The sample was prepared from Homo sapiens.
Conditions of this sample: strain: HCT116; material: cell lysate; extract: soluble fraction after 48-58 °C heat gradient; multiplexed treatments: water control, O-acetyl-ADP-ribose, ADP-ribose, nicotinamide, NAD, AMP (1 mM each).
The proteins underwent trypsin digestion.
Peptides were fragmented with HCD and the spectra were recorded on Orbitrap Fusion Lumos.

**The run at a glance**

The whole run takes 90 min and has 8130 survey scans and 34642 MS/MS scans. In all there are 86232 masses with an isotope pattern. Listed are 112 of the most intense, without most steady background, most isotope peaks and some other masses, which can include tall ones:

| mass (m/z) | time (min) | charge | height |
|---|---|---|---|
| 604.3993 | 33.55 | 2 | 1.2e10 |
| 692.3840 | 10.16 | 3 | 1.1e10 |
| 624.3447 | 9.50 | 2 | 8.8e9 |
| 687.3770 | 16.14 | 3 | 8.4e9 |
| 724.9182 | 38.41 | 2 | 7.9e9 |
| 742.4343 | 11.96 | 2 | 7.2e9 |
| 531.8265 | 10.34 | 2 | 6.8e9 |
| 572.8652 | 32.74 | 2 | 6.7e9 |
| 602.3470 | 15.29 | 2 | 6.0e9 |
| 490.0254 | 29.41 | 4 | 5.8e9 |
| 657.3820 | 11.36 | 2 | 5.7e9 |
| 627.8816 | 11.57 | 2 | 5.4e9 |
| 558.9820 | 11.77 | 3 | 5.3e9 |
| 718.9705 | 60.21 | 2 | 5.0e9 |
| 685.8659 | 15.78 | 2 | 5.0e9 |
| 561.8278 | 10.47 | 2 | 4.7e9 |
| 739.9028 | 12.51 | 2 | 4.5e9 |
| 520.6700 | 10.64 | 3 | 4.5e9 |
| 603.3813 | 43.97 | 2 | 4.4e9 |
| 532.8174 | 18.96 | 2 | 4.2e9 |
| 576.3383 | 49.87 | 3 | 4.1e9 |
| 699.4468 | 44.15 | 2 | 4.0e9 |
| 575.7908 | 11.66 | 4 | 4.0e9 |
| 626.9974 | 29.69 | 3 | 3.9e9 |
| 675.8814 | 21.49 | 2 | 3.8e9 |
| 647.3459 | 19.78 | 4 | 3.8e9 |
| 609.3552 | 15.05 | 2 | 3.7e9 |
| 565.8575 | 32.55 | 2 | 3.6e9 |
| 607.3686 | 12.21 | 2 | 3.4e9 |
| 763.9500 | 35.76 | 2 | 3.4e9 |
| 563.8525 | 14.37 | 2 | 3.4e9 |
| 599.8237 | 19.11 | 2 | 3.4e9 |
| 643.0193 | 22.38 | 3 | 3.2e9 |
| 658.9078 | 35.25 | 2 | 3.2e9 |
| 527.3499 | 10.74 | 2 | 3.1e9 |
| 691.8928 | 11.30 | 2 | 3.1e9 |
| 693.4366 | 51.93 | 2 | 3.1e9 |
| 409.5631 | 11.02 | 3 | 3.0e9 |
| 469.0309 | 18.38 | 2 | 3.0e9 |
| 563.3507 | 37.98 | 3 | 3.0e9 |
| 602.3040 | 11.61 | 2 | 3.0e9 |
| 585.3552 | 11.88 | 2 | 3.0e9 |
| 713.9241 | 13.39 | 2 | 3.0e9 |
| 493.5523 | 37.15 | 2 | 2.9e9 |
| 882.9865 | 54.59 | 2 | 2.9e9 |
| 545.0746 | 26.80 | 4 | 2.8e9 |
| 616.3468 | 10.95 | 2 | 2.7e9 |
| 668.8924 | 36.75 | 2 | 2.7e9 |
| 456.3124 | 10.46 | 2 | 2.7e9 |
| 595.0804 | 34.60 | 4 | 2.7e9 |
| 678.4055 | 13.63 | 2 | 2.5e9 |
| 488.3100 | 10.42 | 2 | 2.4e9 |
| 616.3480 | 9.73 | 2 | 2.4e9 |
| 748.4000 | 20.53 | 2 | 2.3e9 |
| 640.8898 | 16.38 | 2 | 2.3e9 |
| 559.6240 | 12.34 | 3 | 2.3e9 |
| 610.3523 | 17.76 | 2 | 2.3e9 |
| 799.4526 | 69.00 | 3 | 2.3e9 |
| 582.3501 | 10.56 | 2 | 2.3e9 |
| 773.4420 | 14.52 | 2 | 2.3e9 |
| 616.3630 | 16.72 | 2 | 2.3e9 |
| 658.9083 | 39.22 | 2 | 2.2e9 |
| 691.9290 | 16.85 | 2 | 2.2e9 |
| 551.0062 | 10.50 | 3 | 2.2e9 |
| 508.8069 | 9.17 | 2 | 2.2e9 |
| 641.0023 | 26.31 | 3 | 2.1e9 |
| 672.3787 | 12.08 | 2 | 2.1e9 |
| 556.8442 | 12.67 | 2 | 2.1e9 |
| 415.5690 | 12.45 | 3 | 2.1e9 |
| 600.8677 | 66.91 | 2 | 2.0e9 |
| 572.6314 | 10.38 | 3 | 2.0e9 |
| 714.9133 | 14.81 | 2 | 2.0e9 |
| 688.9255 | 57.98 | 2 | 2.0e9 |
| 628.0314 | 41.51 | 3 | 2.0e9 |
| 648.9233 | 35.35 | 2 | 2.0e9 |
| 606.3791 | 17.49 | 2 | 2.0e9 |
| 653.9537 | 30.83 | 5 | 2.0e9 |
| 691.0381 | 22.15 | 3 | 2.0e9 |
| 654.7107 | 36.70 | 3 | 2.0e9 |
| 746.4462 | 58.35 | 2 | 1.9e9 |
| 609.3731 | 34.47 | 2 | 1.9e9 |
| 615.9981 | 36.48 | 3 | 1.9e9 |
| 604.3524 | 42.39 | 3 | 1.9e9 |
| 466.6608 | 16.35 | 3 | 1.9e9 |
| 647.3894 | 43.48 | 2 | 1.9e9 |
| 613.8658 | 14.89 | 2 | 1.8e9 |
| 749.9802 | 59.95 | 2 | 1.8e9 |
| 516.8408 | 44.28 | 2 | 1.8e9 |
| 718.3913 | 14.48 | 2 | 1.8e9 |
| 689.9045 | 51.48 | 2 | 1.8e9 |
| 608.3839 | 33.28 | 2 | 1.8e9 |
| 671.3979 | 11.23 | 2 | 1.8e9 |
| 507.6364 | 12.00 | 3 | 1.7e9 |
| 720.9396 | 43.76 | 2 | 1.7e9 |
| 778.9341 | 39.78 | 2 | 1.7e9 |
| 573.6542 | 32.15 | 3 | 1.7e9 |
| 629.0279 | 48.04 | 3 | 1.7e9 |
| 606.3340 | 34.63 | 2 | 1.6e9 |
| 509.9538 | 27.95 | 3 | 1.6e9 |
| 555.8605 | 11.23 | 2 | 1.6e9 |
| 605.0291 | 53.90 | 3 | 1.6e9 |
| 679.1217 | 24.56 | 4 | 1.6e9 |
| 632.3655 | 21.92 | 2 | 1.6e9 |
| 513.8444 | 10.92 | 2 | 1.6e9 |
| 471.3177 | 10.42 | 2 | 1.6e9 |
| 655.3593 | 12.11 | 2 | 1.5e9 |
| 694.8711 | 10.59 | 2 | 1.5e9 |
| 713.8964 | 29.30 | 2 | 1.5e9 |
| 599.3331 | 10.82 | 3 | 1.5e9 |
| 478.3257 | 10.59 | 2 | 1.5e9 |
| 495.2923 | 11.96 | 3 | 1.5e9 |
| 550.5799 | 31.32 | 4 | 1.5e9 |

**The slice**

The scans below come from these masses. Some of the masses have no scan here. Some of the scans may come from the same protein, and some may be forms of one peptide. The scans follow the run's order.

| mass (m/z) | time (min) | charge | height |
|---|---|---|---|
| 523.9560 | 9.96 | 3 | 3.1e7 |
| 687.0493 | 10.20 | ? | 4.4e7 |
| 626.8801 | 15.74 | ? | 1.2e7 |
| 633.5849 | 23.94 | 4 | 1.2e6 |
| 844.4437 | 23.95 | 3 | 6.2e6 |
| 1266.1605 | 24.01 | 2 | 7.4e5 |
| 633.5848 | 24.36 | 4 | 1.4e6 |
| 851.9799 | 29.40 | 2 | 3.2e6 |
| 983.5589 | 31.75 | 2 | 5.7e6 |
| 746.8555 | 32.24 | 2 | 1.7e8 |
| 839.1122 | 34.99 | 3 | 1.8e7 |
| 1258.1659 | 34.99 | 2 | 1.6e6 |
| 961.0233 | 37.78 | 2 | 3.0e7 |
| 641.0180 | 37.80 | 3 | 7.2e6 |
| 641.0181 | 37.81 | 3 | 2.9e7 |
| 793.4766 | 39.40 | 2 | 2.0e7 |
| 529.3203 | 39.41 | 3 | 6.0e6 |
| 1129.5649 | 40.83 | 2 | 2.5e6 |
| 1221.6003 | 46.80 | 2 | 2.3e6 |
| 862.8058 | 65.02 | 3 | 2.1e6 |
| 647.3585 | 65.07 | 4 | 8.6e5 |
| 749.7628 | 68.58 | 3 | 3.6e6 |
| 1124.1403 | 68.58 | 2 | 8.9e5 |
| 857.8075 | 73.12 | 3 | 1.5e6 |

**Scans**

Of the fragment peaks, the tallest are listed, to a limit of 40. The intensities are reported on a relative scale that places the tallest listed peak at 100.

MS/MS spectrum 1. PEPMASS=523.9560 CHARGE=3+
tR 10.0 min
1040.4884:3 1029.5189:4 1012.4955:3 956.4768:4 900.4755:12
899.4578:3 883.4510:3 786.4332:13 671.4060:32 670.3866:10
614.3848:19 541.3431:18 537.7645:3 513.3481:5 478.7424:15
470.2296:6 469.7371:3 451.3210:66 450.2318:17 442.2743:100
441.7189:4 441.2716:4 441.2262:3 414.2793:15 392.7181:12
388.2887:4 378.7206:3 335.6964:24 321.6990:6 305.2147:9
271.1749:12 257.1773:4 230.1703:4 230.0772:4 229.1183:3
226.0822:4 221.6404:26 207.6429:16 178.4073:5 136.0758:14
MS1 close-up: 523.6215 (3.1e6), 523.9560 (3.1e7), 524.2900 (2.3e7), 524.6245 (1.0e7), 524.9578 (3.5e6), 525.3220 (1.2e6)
Annotation: 451.32 y1, 614.38 y2, 671.41 y3, 786.43 y4, 900.48 y5, 1029.52 y6, 442.27 b1, 221.64 b1 2+, 541.34 b2, 271.17 b2 2+, 670.39 b3, 335.70 b3 2+, 392.72 b4 2+, 899.46 b5, 450.23 b5 2+, 956.48 b6, 478.74 b6 2+, 883.45 y5-NH3, 1012.50 y6-NH3, 441.23 b5-H2O 2+, 441.72 b5-NH3 2+, 469.74 b6-H2O 2+, 470.23 b6-NH3 2+, 414.28 a1, 513.35 a2, 229.12 VE internal, 230.08 ND internal, 136.08 imm(Y), 305.21 tag ion
Sequences that fit:
#1 (tmtpro)-HVENDGYK(tmtpro) | high, 99%

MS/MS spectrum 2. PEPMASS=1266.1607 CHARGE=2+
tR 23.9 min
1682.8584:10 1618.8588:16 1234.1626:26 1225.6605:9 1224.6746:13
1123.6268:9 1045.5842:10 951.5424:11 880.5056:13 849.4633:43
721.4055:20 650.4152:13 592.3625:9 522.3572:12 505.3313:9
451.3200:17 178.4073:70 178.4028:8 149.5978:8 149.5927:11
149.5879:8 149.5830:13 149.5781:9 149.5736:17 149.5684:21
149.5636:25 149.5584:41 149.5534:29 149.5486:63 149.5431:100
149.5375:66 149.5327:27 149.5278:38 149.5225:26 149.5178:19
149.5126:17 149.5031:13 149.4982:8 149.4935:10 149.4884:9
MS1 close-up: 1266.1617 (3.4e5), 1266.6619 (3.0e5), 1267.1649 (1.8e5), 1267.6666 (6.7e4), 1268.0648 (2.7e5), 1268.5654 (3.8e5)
Annotation: 451.32 y1, 522.36 y2, 650.42 y3, 880.51 y5, 951.54 y6, 1123.63 y8, 1224.67 y9, 1682.86 y13, 505.33 b2, 592.36 b3, 721.41 b4, 849.46 b5, 1045.58 b7, 1618.86 y13-CH4SO, 1234.16 parent-CH4SO 2+
Sequences that fit:
#1 (tmtpro)-SLSEQPVM(ox)DTATATEQAK(tmtpro) | high, 99%

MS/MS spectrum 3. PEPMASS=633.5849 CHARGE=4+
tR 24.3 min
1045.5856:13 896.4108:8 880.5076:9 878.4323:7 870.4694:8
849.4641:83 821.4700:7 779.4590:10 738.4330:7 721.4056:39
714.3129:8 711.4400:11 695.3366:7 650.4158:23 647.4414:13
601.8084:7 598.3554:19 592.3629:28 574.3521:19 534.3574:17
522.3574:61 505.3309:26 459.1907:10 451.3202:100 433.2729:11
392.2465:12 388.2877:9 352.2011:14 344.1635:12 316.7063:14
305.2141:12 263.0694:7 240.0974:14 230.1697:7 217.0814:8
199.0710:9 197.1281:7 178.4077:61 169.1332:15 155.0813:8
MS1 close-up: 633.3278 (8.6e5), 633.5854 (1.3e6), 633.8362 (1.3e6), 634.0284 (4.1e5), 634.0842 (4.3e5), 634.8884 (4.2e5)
Same neutral mass as scan 2, at another charge and at about the same time. Shared peaks include scan 2's b3, b4, b5, b7, y1, y2, y3 and y5.
Annotation: 451.32 y1, 522.36 y2, 650.42 y3, 779.46 y4, 880.51 y5, 392.25 b1, 505.33 b2, 592.36 b3, 721.41 b4, 849.46 b5, 1045.59 b7, 574.35 b3-H2O, 821.47 a5, 169.13 PV-CO internal, 197.13 PV internal, 199.07 SE-H2O internal, 217.08 SE internal, 263.07 M(ox)D internal, 344.16 PVM(ox) internal, 459.19 PVM(ox)D internal, 305.21 tag ion
Sequences that fit:
#1 (tmtpro)-SLSEQPVM(ox)DTATATEQAK(tmtpro) | high, 99%

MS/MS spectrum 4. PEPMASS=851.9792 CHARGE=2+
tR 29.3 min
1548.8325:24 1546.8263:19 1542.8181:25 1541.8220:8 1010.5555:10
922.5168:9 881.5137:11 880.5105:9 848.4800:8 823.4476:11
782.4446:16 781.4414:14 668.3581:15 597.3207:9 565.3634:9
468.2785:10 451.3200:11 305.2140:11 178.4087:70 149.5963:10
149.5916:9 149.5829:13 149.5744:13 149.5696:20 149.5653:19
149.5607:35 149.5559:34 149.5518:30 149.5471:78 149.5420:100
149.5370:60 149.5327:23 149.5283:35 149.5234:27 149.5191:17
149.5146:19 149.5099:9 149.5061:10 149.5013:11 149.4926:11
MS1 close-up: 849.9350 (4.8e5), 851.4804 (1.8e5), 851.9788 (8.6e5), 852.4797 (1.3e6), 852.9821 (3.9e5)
Annotation: 451.32 y1, 565.36 y2, 823.45 y4, 922.52 y5, 468.28 b1, 597.32 b2, 668.36 b3, 781.44 b4, 880.51 b5, 305.21 tag ion
Sequences that fit:
#1 (tmtpro)-YEAIVEENK(tmtpro) | fairly high, 90%

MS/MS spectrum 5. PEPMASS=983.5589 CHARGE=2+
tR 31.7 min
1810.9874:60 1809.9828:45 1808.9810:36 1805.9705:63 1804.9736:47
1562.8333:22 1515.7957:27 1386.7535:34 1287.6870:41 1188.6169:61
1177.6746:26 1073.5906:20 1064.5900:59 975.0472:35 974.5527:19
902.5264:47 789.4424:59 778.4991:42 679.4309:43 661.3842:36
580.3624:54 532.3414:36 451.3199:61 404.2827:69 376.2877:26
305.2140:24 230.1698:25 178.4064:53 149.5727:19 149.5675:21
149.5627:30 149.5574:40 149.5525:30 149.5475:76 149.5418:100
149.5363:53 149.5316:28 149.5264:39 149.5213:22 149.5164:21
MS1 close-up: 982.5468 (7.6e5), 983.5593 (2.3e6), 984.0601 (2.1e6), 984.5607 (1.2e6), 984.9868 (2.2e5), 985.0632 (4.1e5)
Annotation: 451.32 y1, 580.36 y2, 679.43 y3, 778.50 y4, 1064.59 y7, 1177.67 y8, 1562.83 y11, 404.28 b1, 532.34 b2, 661.38 b3, 789.44 b4, 902.53 b5, 1073.59 b7, 1188.62 b8, 1287.69 b9, 1386.75 b10, 1515.80 b11, 376.29 a1, 974.55 parent-H2O 2+, 975.05 parent-NH3 2+, 305.21 tag ion
Sequences that fit:
#1 (tmtpro)-VQEQLGNDVVEK(tmtpro) | high, 99%

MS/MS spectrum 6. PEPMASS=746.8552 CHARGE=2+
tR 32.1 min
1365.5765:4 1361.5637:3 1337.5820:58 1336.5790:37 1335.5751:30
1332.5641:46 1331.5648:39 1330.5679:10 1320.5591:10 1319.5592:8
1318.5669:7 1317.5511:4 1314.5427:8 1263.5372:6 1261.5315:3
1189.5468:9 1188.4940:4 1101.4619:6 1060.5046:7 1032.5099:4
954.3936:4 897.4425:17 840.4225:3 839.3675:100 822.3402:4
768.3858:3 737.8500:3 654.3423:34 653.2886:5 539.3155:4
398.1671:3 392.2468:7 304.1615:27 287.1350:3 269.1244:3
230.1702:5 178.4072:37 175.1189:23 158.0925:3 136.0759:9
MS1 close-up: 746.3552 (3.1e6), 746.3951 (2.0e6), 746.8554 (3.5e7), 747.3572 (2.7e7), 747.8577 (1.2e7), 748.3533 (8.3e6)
Annotation: 175.12 y1, 304.16 y2, 653.29 y5, 839.37 y6, 954.39 y7, 1101.46 y8, 392.25 b1, 539.32 b2, 654.34 b3, 840.42 b4, 897.44 b5, 1060.50 b6, 1189.55 b7, 158.09 y1-NH3, 287.14 y2-NH3, 822.34 y6-NH3, 1032.51 a6, 737.85 parent-H2O 2+, 136.08 imm(Y)
Sequences that fit:
#1 (tmtpro)-SFDWGYEER | high, 99%

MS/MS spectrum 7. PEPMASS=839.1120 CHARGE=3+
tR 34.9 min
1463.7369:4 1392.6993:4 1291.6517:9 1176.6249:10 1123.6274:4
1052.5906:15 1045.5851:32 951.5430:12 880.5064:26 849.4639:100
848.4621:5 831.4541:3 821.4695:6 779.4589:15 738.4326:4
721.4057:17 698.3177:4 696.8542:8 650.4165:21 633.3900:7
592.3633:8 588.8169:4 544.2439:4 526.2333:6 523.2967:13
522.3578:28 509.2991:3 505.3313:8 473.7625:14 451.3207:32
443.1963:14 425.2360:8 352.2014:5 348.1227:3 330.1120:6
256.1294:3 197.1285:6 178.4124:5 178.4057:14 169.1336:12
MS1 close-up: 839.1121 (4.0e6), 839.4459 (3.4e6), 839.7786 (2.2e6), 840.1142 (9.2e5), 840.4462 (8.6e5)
Against scan 2, the neutral mass is about 15.99 Da lighter. The peaks in common include scan 2's b5, b7, y1, y2, y3, y5, y6 and y8.
Annotation: 451.32 y1, 522.36 y2, 650.42 y3, 779.46 y4, 880.51 y5, 951.54 y6, 1052.59 y7, 1123.63 y8, 505.33 b2, 592.36 b3, 721.41 b4, 849.46 b5, 1045.59 b7, 1176.62 b8, 1291.65 b9, 1392.70 b10, 1463.74 b11, 633.39 y3-NH3, 831.45 b5-H2O, 821.47 a5, 169.13 PV-CO internal, 197.13 PV internal, 330.11 MDT-H2O internal, 348.12 MDT internal, 443.20 PVMD internal, 544.24 PVMDT internal
Sequences that fit:
#1 (tmtpro)-SLSEQPVMDTATATEQAK(tmtpro) | high, 99%

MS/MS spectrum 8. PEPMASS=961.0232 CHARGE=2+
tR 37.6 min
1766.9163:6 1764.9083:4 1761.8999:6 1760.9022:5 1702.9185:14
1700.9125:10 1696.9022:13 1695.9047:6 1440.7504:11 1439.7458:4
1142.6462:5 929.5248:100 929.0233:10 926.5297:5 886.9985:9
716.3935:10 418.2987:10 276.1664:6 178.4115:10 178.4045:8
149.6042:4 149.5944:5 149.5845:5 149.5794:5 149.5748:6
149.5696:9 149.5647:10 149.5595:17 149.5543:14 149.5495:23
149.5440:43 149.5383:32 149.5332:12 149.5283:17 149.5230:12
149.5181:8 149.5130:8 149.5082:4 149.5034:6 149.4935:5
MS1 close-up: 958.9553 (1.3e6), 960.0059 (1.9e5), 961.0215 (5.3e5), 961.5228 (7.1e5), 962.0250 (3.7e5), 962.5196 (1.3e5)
Annotation: 276.17 y2, 716.39 y6, 926.53 y8, 418.30 b1, 1439.75 y13-CH4SO, 929.02 parent-CH4SO 2+
Sequences that fit:
#1 (tmtpro)-LSQM(ox)QSPIPLTETR | fairly high, 90%

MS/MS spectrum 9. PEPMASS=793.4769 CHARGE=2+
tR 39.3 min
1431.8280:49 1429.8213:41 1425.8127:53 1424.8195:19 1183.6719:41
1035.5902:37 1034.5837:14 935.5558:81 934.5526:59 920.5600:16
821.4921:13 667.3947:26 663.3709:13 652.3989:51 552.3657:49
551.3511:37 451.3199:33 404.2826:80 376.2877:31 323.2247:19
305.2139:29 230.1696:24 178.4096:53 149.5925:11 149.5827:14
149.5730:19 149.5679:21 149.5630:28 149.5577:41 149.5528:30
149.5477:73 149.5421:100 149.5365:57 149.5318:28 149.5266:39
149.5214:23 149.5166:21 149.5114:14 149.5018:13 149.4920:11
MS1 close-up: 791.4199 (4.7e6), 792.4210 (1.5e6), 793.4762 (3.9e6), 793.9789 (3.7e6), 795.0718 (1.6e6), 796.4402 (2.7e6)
Annotation: 451.32 y1, 552.37 y2, 667.39 y3, 934.55 y6, 404.28 b1, 551.35 b2, 652.40 b3, 1034.58 b7, 376.29 a1, 305.21 tag ion
Sequences that fit:
#1 (tmtpro)-VFTPAVDTK(tmtpro) | high, 99%

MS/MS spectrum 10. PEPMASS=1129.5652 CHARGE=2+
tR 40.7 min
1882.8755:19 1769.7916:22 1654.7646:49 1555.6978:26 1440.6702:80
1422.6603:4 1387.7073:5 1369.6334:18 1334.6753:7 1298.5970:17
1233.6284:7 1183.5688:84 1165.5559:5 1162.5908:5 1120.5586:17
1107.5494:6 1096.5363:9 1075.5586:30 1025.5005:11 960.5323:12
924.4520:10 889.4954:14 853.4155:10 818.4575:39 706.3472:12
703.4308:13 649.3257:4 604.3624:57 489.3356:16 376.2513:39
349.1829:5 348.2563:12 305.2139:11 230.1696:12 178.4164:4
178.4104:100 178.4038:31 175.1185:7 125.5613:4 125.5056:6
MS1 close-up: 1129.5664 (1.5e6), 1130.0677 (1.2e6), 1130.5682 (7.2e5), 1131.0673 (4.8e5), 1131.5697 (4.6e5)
Annotation: 175.12 y1, 349.18 y3, 649.33 y6, 706.35 y7, 853.42 y8, 924.45 y9, 1025.50 y10, 1096.54 y11, 1183.57 y12, 1298.60 y13, 1369.63 y14, 1440.67 y15, 1555.70 y16, 1654.76 y17, 1769.79 y18, 1882.88 y19, 376.25 b1, 489.34 b2, 604.36 b3, 703.43 b4, 818.46 b5, 889.50 b6, 960.53 b7, 1075.56 b8, 1162.59 b9, 1233.63 b10, 1334.68 b11, 1165.56 y12-H2O, 1422.66 y15-H2O, 1387.71 b12-H2O, 348.26 a1, 1120.56 parent-H2O 2+, 305.21 tag ion
Sequences that fit:
#1 (tmtpro)-ALDVDAADSATAFGAQTSSR | high, 99%

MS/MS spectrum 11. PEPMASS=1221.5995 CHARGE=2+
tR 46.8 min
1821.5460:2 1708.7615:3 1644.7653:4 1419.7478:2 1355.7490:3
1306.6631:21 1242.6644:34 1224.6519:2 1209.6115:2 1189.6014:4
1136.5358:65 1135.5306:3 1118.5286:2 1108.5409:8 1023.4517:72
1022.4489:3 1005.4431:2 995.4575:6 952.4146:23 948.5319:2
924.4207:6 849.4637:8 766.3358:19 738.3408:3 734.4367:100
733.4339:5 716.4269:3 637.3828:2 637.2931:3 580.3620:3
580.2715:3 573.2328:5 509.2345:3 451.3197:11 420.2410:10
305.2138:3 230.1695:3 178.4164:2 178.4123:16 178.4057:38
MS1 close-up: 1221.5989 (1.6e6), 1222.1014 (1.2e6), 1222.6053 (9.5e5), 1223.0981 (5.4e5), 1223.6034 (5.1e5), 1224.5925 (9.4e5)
Annotation: 451.32 y1, 580.36 y2, 637.38 y3, 734.44 y4, 849.46 y5, 948.53 y6, 1209.61 y9, 1306.66 y10, 1419.75 y11, 420.24 b1, 580.27 b2, 637.29 b3, 766.34 b4, 952.41 b5, 1023.45 b6, 1136.54 b7, 1708.76 b13, 716.43 y4-H2O, 1242.66 y10-CH4SO, 1355.75 y11-CH4SO, 1005.44 b6-H2O, 1118.53 b7-H2O, 1644.77 b13-CH4SO, 738.34 a4, 924.42 a5, 995.46 a6, 1108.54 a7, 1189.60 parent-CH4SO 2+, 573.23 PGGM(ox)VD internal, 305.21 tag ion
Sequences that fit:
#1 (tmtpro)-DC(cam)GEWAIPGGM(ox)VDPGEK(tmtpro) | high, 99%

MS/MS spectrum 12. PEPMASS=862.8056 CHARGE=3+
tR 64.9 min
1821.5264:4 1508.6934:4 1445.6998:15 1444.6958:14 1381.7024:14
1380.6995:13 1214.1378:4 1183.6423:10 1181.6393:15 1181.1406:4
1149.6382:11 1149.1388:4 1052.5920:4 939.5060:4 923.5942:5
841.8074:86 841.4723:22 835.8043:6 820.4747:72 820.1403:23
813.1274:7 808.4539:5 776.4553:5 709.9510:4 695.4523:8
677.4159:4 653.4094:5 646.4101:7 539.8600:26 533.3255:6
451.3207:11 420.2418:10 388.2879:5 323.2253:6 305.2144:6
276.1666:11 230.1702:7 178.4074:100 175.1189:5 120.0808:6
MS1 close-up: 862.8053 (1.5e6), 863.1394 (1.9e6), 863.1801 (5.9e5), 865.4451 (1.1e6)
Annotation: 175.12 y1, 276.17 y2, 1508.69 y12, 420.24 b1, 533.33 b2, 646.41 b3, 539.86 b4 2+, 1444.70 y12-CH4SO, 841.47 parent-CH4SO 3+, 305.21 tag ion, 1445.70 y12-CH4SO M+1
Sequences that fit:
#1 (tmtpro)-DILK(tmtpro)PEIM(ox)EEIVM(ox)ETR | fairly high, 90%

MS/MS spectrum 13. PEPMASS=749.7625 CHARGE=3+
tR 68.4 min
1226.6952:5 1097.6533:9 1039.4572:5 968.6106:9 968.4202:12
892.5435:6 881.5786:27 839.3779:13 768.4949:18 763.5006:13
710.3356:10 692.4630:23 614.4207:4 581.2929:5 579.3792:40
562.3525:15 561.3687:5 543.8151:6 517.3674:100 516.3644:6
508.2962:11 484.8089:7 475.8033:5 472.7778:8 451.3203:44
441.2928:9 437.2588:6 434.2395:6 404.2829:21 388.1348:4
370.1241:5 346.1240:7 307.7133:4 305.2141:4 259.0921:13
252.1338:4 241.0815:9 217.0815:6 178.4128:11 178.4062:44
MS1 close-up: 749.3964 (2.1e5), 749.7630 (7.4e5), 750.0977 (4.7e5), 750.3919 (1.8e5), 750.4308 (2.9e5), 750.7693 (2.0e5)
Annotation: 451.32 y1, 579.38 y2, 692.46 y3, 763.50 y4, 892.54 y5, 404.28 b1, 517.37 b2, 614.42 b3, 768.49 b5, 881.58 b6, 968.61 b7, 1097.65 b8, 1226.70 b9, 561.37 y2-H2O, 562.35 y2-NH3, 217.08 SE internal, 241.08 EE-H2O internal, 252.13 PPG internal, 259.09 EE internal, 346.12 SEE internal, 370.12 EEE-H2O internal, 388.13 EEE internal, 581.29 PPGLSE internal, 305.21 tag ion
Sequences that fit:
#1 (tmtpro)-VIPPGLSEEEEALQK(tmtpro) | high, 99%

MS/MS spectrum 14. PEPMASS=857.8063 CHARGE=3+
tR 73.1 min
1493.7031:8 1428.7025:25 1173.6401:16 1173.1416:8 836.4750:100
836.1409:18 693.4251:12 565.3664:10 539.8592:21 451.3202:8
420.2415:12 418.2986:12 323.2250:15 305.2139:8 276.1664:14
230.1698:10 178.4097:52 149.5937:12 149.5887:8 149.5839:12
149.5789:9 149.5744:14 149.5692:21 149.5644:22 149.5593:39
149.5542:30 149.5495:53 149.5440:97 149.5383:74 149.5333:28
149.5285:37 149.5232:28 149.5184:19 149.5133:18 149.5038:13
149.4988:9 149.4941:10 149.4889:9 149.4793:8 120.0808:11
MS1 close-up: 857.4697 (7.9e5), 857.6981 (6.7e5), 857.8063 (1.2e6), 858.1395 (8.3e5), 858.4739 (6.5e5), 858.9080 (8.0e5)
Annotation: 276.17 y2, 420.24 b1, 539.86 b4 2+, 1428.70 y12-CH4SO, 836.14 parent-CH4SO 3+, 305.21 tag ion, 836.48 parent-CH4SO 3+ M+1
Sequences that fit:
#1 (tmtpro)-DILK(tmtpro)PEIM(ox)EEIVMETR with an M+1 precursor | very low, 25%
#2 (tmtpro)-LFSTETSLQVHRRIHTGER | very low, 20%
#3 (tmtpro)-DILK(tmtpro)PEIMEEIVM(ox)ETR with an M+1 precursor | very low, 10%

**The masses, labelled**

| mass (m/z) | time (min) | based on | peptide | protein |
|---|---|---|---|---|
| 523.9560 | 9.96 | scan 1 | (tmtpro)-HVENDGYK(tmtpro) | PMM2 |
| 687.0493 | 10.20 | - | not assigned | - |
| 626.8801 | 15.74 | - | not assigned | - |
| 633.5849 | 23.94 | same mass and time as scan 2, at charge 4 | (tmtpro)-SLSEQPVM(ox)DTATATEQAK(tmtpro) | NELFE |
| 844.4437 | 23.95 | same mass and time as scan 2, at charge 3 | (tmtpro)-SLSEQPVM(ox)DTATATEQAK(tmtpro) | NELFE |
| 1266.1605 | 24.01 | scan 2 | (tmtpro)-SLSEQPVM(ox)DTATATEQAK(tmtpro) | NELFE |
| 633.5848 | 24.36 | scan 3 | (tmtpro)-SLSEQPVM(ox)DTATATEQAK(tmtpro) | NELFE |
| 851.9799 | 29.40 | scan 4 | (tmtpro)-YEAIVEENK(tmtpro) | MYCBP |
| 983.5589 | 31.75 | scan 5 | (tmtpro)-VQEQLGNDVVEK(tmtpro) | PMM2 |
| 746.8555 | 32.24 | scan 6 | (tmtpro)-SFDWGYEER | NELFE |
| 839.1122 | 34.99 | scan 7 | (tmtpro)-SLSEQPVMDTATATEQAK(tmtpro) | NELFE |
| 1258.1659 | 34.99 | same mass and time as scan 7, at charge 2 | (tmtpro)-SLSEQPVMDTATATEQAK(tmtpro) | NELFE |
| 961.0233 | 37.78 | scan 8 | (tmtpro)-LSQM(ox)QSPIPLTETR | CTU2 |
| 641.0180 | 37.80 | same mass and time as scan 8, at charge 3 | (tmtpro)-LSQM(ox)QSPIPLTETR | CTU2 |
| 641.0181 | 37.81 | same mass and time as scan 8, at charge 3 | (tmtpro)-LSQM(ox)QSPIPLTETR | CTU2 |
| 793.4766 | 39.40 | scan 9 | (tmtpro)-VFTPAVDTK(tmtpro) | CTU2 |
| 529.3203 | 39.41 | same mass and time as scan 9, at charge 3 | (tmtpro)-VFTPAVDTK(tmtpro) | CTU2 |
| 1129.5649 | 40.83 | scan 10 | (tmtpro)-ALDVDAADSATAFGAQTSSR | CTU2 |
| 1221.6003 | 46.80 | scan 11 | (tmtpro)-DC(cam)GEWAIPGGM(ox)VDPGEK(tmtpro) | NUDT9 |
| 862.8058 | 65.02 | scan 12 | (tmtpro)-DILK(tmtpro)PEIM(ox)EEIVM(ox)ETR | EXOSC2 |
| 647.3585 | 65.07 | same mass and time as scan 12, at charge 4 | (tmtpro)-DILK(tmtpro)PEIM(ox)EEIVM(ox)ETR | EXOSC2 |
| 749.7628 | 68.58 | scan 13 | (tmtpro)-VIPPGLSEEEEALQK(tmtpro) | NELFE |
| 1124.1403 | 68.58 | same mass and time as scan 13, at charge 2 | (tmtpro)-VIPPGLSEEEEALQK(tmtpro) | NELFE |
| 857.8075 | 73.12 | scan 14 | (tmtpro)-DILK(tmtpro)PEIM(ox)EEIVMETR with an M+1 precursor (only a guess) | EXOSC2, if the peptide is right |

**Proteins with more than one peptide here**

- Scans 1 and 5: 2 peptides of Phosphomannomutase 2 (PMM2, O15305). These scans cover residues 52-63 and 195-202 of its 246 residues.
- Scans 2, 3, 6, 7 and 13: 3 peptides of Negative elongation factor E (NELFE, P18615). These scans cover residues 3-17, 49-66 and 165-173 of its 380 residues.
- Scans 8, 9 and 10: 3 peptides of Cytoplasmic tRNA 2-thiolation protein 2 (CTU2, Q2VPK5). These scans cover residues 327-335 and 394-427 of its 515 residues.